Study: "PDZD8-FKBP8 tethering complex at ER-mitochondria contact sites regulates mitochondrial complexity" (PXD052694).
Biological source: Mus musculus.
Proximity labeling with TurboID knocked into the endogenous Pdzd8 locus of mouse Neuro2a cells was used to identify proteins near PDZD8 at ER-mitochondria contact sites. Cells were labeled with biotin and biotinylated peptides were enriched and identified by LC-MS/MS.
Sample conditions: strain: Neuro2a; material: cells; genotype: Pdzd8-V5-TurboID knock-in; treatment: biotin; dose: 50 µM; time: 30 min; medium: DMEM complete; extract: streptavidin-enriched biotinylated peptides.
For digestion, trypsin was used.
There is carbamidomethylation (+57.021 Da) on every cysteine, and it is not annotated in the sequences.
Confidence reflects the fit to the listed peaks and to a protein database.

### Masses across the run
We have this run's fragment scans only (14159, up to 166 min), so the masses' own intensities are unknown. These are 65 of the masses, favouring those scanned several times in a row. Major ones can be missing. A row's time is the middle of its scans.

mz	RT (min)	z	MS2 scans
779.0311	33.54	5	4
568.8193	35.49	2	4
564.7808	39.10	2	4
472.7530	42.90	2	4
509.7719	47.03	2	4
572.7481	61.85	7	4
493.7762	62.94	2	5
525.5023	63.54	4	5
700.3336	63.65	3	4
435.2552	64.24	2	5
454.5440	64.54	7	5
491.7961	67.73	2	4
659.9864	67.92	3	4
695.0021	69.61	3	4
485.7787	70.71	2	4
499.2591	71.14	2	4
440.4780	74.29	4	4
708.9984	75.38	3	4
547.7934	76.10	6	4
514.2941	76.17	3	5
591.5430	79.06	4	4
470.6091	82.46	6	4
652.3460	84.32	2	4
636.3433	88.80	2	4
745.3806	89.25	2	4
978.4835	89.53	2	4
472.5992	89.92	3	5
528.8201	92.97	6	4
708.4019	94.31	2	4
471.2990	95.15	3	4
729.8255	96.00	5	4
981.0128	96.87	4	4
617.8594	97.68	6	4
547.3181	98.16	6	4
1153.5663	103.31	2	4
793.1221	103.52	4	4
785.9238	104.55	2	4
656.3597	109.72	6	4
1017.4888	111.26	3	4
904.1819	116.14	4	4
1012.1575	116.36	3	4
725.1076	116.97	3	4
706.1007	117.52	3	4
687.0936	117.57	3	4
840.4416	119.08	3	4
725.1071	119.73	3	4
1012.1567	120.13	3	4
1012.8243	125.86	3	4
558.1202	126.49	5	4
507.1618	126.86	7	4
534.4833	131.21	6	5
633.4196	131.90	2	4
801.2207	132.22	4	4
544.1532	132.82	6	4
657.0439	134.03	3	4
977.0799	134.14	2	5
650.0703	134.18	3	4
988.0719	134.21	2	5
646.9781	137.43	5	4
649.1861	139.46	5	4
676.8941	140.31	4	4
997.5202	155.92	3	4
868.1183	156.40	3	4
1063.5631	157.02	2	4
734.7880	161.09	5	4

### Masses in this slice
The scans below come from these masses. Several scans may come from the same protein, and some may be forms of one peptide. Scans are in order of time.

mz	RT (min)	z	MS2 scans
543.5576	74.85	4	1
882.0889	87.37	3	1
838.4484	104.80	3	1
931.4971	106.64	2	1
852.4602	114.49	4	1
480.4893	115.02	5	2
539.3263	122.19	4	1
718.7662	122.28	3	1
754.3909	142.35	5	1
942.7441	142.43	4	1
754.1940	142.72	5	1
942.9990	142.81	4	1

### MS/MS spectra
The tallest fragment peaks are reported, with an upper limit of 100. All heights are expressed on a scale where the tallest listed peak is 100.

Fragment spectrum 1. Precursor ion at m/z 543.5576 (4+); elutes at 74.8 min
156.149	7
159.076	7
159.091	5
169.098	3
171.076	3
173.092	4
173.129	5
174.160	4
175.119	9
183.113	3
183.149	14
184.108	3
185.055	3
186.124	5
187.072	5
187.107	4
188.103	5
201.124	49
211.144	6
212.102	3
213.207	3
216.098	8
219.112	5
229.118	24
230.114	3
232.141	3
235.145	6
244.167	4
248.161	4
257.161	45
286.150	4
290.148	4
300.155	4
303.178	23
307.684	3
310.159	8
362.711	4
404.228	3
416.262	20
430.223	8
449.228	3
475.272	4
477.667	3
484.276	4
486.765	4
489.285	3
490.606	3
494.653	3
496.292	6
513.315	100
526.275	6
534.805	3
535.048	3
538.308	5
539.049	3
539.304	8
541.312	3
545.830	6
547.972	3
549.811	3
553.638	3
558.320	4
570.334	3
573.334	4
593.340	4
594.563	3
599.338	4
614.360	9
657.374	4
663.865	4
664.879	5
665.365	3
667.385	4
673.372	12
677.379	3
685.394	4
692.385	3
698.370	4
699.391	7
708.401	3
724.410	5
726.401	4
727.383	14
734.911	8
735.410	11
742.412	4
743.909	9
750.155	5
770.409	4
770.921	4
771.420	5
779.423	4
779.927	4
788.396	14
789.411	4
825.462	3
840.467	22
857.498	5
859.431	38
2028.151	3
Leading candidate: NTGQRAVLKFAAATGATPIAGR
Estimated confidence: confident
Ion assignments: y5 at 513.315; y5 2+ at 257.161; y3 at 303.178; b8 at 840.467; y4 at 416.262; b7 at 727.383; int. PI-CO at 183.149; b15-H2O 2+ isotope at 735.410; y1 at 175.119; b15 2+ at 743.909; y6 at 614.360; parent-NH3 4+ at 539.304; b2 at 216.098; b15-H2O 2+ at 734.911; int. TG at 159.076; a7 at 699.391; y5-NH3 at 496.292; int. PI at 211.144; y8-H2O at 724.410; b16-NH3 2+ isotope at 771.420; b13 2+ at 664.879; a2 at 188.103; int. FA at 219.112; b16-NH3 2+ at 770.921; b16 2+ isotope at 779.927; y11-H2O 2+ at 484.276; int. AT at 173.092; y8-H2O 2+ at 362.711; y14-H2O 2+ at 657.374; y3-NH3 at 286.150; int. FAA at 290.148; y8 at 742.412; y7 at 685.394; y7-H2O at 667.385; b16 2+ at 779.423; b10 2+ at 558.320; y2 at 232.141; parent-H2O 4+ at 539.049; b17 3+ at 553.638; y9-H2O at 825.462; int. ATG at 230.114; int. ATG-H2O at 212.102; y6 2+ at 307.684; b10-NH3 2+ at 549.811

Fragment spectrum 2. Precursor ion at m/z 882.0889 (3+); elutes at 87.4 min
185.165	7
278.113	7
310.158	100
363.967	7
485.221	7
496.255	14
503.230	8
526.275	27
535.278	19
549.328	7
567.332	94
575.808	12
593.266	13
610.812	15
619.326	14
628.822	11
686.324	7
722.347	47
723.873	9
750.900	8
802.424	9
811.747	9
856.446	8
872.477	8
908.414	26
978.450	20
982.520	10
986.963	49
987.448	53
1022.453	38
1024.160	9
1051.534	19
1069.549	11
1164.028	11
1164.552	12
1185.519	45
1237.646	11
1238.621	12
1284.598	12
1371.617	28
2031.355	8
Leading candidate: unidentified

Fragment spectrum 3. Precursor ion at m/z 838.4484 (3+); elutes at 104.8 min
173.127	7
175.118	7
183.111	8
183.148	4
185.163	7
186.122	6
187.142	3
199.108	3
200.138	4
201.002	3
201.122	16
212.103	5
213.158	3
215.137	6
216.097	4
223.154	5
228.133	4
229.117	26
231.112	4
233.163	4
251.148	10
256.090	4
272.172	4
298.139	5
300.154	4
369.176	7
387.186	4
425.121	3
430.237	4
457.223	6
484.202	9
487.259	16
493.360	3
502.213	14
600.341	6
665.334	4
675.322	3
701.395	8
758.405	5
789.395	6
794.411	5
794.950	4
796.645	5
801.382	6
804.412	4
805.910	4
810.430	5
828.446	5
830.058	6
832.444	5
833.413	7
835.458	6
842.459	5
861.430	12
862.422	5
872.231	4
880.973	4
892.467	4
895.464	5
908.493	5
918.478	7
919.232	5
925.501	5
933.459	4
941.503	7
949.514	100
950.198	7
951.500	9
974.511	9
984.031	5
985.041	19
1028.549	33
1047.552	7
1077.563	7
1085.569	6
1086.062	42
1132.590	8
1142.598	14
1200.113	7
Leading candidate: LDIDSAPITARNTGIICTIGPASR picked at isotope +1
Estimated confidence: confident
Ion assignments: y18 2+ at 949.514; y21 2+ at 1086.062; y20 2+ at 1028.549; b2 at 229.117; y19 2+ at 985.041; y5 at 487.259; a2 at 201.122; y22 2+ at 1142.598; y8 at 861.430; y9 at 974.511; y7 at 701.395; y1 at 175.118; y23 2+ at 1200.113; y21-NH3 2+ at 1077.563; b4 at 457.223; int. IT at 215.137; y6 at 600.341; y16-H2O 2+ at 835.458; parent-NH3 3+ at 832.444; y14 2+ at 758.405; int. IDSA at 387.186; y17-NH3 2+ at 892.467; y4 at 430.237; int. NT at 216.097; int. IT-CO at 187.142

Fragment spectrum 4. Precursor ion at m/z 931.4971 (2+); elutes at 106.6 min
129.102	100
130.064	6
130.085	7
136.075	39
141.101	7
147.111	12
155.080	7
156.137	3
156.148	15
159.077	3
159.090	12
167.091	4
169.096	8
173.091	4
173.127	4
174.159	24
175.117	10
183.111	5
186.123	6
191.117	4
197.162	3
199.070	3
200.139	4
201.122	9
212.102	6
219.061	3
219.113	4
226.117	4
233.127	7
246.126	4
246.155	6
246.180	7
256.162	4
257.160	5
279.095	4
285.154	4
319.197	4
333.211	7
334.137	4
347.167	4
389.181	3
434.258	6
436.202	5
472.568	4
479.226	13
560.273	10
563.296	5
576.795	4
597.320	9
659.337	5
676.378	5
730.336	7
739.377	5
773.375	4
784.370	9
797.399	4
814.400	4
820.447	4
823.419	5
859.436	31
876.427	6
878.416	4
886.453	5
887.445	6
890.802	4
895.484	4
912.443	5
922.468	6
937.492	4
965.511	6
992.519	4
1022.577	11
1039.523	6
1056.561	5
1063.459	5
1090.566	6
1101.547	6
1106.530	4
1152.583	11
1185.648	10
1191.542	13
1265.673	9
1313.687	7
Leading candidate: KFCLQYGAALIYTSVK
Estimated confidence: confident
Ion assignments: y1-H2O at 129.102; immonium Y at 136.075; y1 at 147.111; b10 at 1152.583; y10 at 1022.577; y11 at 1185.648; y5 at 597.320; b11 at 1265.673; y1-NH3 at 130.085; y3 at 333.211; y12 at 1313.687; y2 at 246.180; y4 at 434.258; parent-H2O 2+ at 922.468; b5-H2O at 659.337; b3 at 436.202; b10 2+ at 576.795; int. AAL at 256.162

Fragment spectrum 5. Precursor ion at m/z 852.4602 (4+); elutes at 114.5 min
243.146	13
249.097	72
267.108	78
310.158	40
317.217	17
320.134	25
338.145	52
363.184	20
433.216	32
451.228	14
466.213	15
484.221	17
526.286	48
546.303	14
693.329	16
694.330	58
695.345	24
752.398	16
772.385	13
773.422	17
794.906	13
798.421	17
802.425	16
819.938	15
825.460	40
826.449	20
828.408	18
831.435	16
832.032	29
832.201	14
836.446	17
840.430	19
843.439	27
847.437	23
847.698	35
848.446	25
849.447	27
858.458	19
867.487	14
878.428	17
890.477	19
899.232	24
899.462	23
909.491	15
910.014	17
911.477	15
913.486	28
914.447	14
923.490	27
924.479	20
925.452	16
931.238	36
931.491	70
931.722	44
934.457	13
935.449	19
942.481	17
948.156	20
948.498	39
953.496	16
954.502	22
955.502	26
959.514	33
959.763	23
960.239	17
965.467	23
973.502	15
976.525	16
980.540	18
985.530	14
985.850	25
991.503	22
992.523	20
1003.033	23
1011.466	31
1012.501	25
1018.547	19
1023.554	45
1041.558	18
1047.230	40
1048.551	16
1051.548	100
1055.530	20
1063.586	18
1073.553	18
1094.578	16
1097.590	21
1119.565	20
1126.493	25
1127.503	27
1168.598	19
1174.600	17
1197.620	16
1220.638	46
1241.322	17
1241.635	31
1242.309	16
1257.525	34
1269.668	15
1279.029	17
Leading candidate: EHALLAYTLGVKQLIVGVNKMDSTEPAYSEK picked at isotope +2
Estimated confidence: leaning
Other possibilities: EHALLAYTLGVKQ[Deamidated]LIVGVNKMDSTEPAYSEK picked at isotope +1, doubtful; EHALLAYTLGVKQLIVGVN[Deamidated]KMDSTEPAYSEK picked at isotope +1, doubtful
The 1 Da shift has two readings: isotope or deamidation.
Ion assignments (top candidate): b10-H2O at 1051.548; b2 at 267.108; b2-H2O at 249.097; y6 at 694.330; b3 at 338.145; b10-H2O 2+ at 526.286; parent-NH3 4+ at 847.698; y11 at 1257.525; b4-H2O at 433.216; y9 at 1011.466; y10 isotope at 1127.503; y10 at 1126.493; b3-H2O at 320.134; parent-H2O 4+ at 847.437; b8 at 899.462; y3 at 363.184; y21 2+ at 1168.598; b7 at 798.421; y17-H2O 2+ at 925.452; y12 2+ at 693.329; b4 at 451.228; b5-H2O at 546.303; y27 3+ at 985.530; y17 2+ at 934.457

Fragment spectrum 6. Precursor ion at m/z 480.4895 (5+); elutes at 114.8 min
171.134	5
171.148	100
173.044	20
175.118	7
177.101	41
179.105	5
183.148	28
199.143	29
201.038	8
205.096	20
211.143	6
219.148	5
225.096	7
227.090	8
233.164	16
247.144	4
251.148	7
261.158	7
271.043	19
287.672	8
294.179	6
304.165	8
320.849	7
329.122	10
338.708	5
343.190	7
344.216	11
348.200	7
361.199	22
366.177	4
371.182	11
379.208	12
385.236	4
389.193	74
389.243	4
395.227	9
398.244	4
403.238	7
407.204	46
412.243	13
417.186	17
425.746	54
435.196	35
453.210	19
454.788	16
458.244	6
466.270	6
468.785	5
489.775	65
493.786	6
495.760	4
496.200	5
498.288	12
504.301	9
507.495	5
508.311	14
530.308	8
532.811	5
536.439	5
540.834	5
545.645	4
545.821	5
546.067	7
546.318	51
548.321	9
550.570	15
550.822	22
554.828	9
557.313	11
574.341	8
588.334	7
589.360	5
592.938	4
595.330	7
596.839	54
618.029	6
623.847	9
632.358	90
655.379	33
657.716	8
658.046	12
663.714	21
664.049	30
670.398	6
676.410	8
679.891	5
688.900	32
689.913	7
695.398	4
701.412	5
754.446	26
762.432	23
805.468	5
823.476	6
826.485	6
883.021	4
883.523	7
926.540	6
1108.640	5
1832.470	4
Leading candidate: VVPLHSLKFIATLQYIVGRSR picked at isotope +1
Estimated confidence: confident
Ion assignments: a2 at 171.148; y11 2+ at 632.358; y8 2+ at 489.775; y7 2+ at 425.746; y10 2+ at 596.839; y9 2+ at 546.318; y12 2+ at 688.900; y17 3+ isotope at 664.049; b2 at 199.143; int. PL-CO at 183.148; y13 2+ at 762.432; y17 3+ at 663.714; int. FI-CO at 233.164; y6 2+ at 344.216; y5-NH3 at 557.313; y11-NH3 2+ at 623.847; int. PLHSLK at 676.410; y5 2+ at 287.672; y5 at 574.341; int. FI at 261.158; int. HS at 225.096; y10-NH3 2+ at 588.334; y1 at 175.118; y15 2+ isotope at 883.523; int. LH at 251.148; int. PLH at 348.200; y6-NH3 at 670.398; y16 2+ at 926.540; y4-NH3 at 458.244; int. PL at 211.143; y14 2+ at 826.485; y16 3+ at 618.029; y18 3+ at 701.412; y12-H2O 2+ at 679.891; y15 2+ at 883.021

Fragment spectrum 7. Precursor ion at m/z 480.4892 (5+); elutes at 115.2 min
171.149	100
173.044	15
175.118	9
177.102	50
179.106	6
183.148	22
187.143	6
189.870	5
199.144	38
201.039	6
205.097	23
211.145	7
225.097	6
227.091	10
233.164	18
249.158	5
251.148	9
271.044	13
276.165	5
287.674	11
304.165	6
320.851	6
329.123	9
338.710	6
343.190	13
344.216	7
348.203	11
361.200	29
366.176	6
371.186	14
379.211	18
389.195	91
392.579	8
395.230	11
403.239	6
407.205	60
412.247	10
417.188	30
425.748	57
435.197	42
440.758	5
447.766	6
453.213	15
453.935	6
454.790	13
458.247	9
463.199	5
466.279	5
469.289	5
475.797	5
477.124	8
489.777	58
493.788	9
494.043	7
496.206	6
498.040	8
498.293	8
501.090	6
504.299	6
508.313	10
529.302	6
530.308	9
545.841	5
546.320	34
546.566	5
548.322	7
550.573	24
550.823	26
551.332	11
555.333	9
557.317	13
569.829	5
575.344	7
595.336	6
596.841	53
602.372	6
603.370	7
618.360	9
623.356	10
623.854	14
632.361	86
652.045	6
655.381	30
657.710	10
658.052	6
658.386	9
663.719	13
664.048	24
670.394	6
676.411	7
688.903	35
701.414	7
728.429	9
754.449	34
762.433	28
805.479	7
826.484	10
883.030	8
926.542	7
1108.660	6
Leading candidate: VVPLHSLKFIATLQYIVGRSR picked at isotope +1
Estimated confidence: confident
Ion assignments: a2 at 171.149; y11 2+ at 632.361; y8 2+ at 489.777; y7 2+ at 425.748; y10 2+ at 596.841; b2 at 199.144; y12 2+ at 688.903; y9 2+ at 546.320; y13 2+ at 762.433; y17 3+ isotope at 664.048; y11-NH3 2+ at 623.854; y5-NH3 at 557.317; y17 3+ at 663.719; y5 2+ at 287.674; int. PLH at 348.203; y14 3+ at 551.332; y14 2+ at 826.484; y11-H2O 2+ at 623.356; y1 at 175.118; y4-NH3 at 458.247; y15 2+ at 883.030; b11 2+ at 603.370; y16 2+ at 926.542; int. PLHSL at 548.322; int. PLHSLK at 676.411; y18 3+ at 701.414; y6 2+ at 344.216; y6-NH3 at 670.394; int. HSLK at 466.279

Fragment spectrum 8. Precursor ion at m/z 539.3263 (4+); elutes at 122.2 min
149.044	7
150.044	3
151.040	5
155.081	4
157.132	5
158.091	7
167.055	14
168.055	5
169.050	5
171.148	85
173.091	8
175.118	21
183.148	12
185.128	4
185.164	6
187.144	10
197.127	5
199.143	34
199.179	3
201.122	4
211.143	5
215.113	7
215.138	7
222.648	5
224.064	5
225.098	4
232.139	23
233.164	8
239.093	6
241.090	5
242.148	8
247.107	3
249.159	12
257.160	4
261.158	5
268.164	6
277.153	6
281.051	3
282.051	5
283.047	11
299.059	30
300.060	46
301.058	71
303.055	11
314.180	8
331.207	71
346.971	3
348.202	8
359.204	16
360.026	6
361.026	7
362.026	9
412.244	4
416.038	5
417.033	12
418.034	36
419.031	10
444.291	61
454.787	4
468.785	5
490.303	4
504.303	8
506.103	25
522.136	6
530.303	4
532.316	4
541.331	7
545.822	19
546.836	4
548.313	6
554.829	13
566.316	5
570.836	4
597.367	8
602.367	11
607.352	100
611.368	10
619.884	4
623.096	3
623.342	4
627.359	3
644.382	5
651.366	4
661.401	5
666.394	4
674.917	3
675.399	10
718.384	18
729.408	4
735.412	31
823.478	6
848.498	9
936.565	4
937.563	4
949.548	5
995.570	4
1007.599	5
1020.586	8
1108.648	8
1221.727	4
Leading candidate: VVPLHSLKFIATLQYIVGR
Estimated confidence: confident
Ion assignments: y5 at 607.352; a2 at 171.148; y3 at 331.207; y4 at 444.291; b2 at 199.143; y6 at 735.412; y2 at 232.139; y1 at 175.118; y6-NH3 at 718.384; int. PL-CO at 183.148; int. YI-CO at 249.159; int. TL-CO at 187.144; y7 at 848.498; int. FI-CO at 233.164; y9 at 1020.586; y3-NH3 at 314.180; int. AT at 173.091; int. PLH at 348.202; int. LQ at 242.148; y2-NH3 at 215.113; int. TL at 215.138; y1-NH3 at 158.091; int. YI at 277.153; int. PLHSL at 548.313; y4 2+ at 222.648; y8 at 949.548; int. FI at 261.158; int. IA-CO at 157.132; int. PL at 211.143; int. VP at 197.127; int. IA at 185.128; int. SL at 201.122; int. HS at 225.098; int. AT-H2O at 155.081

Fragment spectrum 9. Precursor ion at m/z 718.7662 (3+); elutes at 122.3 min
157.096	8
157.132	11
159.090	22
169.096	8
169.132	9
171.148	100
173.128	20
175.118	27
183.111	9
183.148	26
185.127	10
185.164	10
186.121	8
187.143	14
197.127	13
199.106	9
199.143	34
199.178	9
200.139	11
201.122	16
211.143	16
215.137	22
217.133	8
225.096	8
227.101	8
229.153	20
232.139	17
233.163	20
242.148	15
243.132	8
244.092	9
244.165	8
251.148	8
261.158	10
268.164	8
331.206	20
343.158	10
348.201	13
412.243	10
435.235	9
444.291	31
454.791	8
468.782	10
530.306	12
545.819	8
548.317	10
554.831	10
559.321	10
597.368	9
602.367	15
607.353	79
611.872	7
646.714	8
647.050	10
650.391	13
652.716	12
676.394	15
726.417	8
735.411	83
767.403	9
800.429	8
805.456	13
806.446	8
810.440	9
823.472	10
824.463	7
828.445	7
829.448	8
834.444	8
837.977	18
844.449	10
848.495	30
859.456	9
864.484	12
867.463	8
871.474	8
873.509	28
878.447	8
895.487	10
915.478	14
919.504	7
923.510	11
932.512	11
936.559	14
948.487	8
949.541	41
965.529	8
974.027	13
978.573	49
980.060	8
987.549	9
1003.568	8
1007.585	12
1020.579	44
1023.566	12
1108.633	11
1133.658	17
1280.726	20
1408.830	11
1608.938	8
Same neutral mass as scan 8, at another charge and at about the same time. Shared peaks include that scan's y2, y3, y4, y5, y6, y7, y8 and y9.
Leading candidate: VVPLHSLKFIATLQYIVGR
Estimated confidence: confident
Ion assignments: a2 at 171.148; y6 at 735.411; y5 at 607.353; y17 2+ at 978.573; y9 at 1020.579; y8 at 949.541; b2 at 199.143; y4 at 444.291; y7 at 848.495; y15 2+ at 873.509; y1 at 175.118; int. PL-CO at 183.148; int. TL at 215.137; int. FI-CO at 233.163; int. SL-CO at 173.128; y3 at 331.206; y11 at 1280.726; y2 at 232.139; y10 at 1133.658; int. PL at 211.143; int. SL at 201.122; int. LQ at 242.148; int. TL-CO at 187.143; int. PLH at 348.201; int. VP at 197.127; y17 3+ at 652.716; int. IA-CO at 157.132; y8-NH3 at 932.512; y12 at 1408.830; int. IA at 185.127; int. PLHSL at 548.317; int. FI at 261.158; int. VP-CO at 169.132; int. PLHS at 435.235; int. SL-H2O at 183.111; int. VG at 157.096; y14 at 1608.938; int. HS at 225.096; int. LH at 251.148

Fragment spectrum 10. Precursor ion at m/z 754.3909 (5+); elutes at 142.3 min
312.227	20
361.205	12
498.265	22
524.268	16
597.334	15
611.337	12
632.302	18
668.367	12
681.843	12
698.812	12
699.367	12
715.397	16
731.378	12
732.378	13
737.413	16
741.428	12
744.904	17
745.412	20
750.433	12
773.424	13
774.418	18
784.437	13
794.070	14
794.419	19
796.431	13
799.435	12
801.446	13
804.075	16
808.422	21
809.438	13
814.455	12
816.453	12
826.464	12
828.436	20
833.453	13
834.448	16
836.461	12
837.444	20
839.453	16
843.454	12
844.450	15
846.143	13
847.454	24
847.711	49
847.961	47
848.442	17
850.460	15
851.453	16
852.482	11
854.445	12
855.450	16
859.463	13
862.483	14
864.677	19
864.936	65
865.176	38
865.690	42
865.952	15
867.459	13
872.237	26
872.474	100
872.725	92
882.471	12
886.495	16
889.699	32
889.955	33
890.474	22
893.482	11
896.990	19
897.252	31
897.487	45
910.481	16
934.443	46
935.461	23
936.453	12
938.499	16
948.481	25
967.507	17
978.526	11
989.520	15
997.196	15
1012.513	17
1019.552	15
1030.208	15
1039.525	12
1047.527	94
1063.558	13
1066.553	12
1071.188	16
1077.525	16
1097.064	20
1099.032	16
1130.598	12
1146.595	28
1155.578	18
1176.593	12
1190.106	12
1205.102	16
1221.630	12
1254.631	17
Leading candidate: VLVPEHEKDVLEWVACVRSNFLVLCYLHDVK picked at isotope +1
Estimated confidence: fairly confident
Ion assignments: b9 at 1047.527; y7 at 934.443; b10 at 1146.595; y4 at 498.265; y18 2+ at 1097.064; b14 2+ at 837.444; b3 at 312.227; b14-H2O 2+ at 828.436; y6 at 774.418; b21 2+ at 1254.631; b9 2+ at 524.268; a9 at 1019.552; y3 at 361.205; y19 2+ at 1190.106; y14 2+ at 882.471

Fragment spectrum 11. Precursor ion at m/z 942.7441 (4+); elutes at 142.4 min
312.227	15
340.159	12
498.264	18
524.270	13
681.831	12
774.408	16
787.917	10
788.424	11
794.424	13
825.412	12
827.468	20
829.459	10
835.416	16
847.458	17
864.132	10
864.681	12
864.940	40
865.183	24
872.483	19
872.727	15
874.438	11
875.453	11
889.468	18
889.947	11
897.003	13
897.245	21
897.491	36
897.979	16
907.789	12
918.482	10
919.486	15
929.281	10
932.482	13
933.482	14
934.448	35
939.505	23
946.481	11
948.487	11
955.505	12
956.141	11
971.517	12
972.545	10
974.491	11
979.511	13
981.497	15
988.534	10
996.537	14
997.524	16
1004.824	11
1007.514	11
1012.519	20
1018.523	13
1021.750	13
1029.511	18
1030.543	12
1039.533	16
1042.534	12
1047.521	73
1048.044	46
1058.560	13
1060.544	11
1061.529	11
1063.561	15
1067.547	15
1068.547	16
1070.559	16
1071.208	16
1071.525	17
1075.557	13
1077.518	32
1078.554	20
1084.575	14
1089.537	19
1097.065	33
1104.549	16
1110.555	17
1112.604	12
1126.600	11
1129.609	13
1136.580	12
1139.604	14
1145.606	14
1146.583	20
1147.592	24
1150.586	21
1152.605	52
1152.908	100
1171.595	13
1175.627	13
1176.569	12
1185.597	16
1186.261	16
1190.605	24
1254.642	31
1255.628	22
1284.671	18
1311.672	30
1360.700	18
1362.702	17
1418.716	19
Leading candidate: VLVPEHEKDVLEWVACVRSNFLVLCYLHDVK picked at isotope +1
Estimated confidence: fairly confident
Other possibilities: VLVPEHEKDVLEWVACVRSN[Deamidated]FLVLCYLHDVK, doubtful
The 1 Da shift has two readings: isotope or deamidation.
Ion assignments (top candidate): y8 at 1047.521; y28 4+ isotope at 864.940; y7 at 934.448; y18 2+ at 1097.065; b21 2+ at 1254.642; y9 isotope at 1147.592; y28 4+ 2nd isotope at 865.183; y9 at 1146.583; y8-H2O at 1029.511; b23 2+ at 1360.700; y4 at 498.264; y29 3+ at 1185.597; y6 at 774.408; b3 at 312.227; b9 2+ at 524.270; b10-NH3 at 1129.609; y28 4+ at 864.681; b13 2+ isotope at 788.424; y21 3+ at 874.438; b13 2+ at 787.917

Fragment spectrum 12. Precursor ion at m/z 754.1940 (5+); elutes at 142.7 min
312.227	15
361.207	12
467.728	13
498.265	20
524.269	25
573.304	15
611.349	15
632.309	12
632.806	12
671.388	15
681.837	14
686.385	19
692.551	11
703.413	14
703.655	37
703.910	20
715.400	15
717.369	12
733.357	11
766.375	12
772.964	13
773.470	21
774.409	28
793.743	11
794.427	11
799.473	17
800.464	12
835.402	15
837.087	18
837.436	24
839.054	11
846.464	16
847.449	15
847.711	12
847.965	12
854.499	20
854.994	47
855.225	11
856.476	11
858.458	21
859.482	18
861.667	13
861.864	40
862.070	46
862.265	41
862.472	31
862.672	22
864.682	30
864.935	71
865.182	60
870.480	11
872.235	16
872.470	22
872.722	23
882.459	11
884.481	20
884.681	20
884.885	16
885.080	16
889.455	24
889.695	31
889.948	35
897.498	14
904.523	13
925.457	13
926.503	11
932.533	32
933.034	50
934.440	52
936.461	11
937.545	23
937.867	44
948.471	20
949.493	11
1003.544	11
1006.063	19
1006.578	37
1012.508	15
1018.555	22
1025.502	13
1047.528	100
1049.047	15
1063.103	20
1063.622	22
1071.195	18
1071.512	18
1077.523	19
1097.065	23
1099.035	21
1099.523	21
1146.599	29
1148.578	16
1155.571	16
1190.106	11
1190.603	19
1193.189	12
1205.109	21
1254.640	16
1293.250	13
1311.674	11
Leading candidate: VLVPEHEKDVLEWVACVRSNFLVLCYLHDVK
Estimated confidence: fairly confident
Ion assignments: b9 at 1047.528; y7 at 934.440; b8 at 932.533; b10 at 1146.599; y6 at 774.409; b9 2+ at 524.269; b14 2+ at 837.436; y18 2+ at 1097.065; y4 at 498.265; y19 2+ isotope at 1190.603; b21 2+ at 1254.640; b3 at 312.227; y5 at 611.349; a8 at 904.523; y7 2+ at 467.728; y3 at 361.207; y19 3+ at 793.743; y19 2+ at 1190.106; y14 2+ at 882.459

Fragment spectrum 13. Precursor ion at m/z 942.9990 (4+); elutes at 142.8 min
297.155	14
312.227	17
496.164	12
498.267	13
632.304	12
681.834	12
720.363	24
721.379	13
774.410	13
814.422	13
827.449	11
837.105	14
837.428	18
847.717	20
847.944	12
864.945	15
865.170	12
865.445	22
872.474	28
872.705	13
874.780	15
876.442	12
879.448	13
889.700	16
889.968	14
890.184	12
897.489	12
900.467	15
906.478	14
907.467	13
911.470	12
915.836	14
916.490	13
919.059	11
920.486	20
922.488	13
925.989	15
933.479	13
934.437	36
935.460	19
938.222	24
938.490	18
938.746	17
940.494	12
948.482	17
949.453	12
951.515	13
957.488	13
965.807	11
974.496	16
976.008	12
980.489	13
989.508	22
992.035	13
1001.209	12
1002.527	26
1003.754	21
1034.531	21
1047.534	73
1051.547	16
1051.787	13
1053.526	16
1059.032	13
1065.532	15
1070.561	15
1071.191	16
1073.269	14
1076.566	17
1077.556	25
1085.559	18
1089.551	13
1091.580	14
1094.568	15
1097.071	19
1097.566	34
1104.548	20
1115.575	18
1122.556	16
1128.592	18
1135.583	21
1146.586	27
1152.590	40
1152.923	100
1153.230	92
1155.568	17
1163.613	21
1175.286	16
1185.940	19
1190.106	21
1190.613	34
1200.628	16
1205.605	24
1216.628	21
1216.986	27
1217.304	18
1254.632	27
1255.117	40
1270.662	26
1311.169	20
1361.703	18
Leading candidate: VLVPEHEKDVLEWVACVRSNFLVLCYLHDVK picked at isotope +2
Estimated confidence: fairly confident
Ion assignments: y28 3+ isotope at 1152.923; b9 at 1047.534; y28 3+ at 1152.590; y7 at 934.437; y19 2+ isotope at 1190.613; y18 2+ isotope at 1097.566; b21 2+ at 1254.632; y9 at 1146.586; b17 2+ at 1002.527; parent-NH3 4+ at 938.222; y19 2+ at 1190.106; b22 2+ at 1311.169; y18 2+ at 1097.071; b10-H2O at 1128.592; b19-NH3 2+ at 1115.575; b14 2+ at 837.428; b3 at 312.227; b23 3+ at 907.467; y6 at 774.410; y4 at 498.267

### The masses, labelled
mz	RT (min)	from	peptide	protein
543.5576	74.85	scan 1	NTGQRAVLKFAAATGATPIAGR	Rpsa
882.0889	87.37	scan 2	unknown	-
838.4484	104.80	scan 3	LDIDSAPITARNTGIICTIGPASR picked at isotope +1	Pkm
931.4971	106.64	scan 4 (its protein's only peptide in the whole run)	KFCLQYGAALIYTSVK	Dync1li1 (rests on one peptide)
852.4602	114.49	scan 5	EHALLAYTLGVKQLIVGVNKMDSTEPAYSEK picked at isotope +2 (uncertain)	Eef1a2
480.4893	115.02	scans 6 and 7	VVPLHSLKFIATLQYIVGRSR picked at isotope +1	Prep
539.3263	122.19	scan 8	VVPLHSLKFIATLQYIVGR	Prep
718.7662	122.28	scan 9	VVPLHSLKFIATLQYIVGR	Prep
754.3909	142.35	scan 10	VLVPEHEKDVLEWVACVRSNFLVLCYLHDVK picked at isotope +1	Prep
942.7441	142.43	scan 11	VLVPEHEKDVLEWVACVRSNFLVLCYLHDVK picked at isotope +1	Prep
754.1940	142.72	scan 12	VLVPEHEKDVLEWVACVRSNFLVLCYLHDVK	Prep
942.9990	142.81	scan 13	VLVPEHEKDVLEWVACVRSNFLVLCYLHDVK picked at isotope +2	Prep

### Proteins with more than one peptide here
- Scans 6, 7, 8, 9, 10, 11, 12 and 13: 3 peptides of Prolyl endopeptidase (Prep, Q9QUR6). These scans cover residues 328-358 and 644-664 of its 710 residues.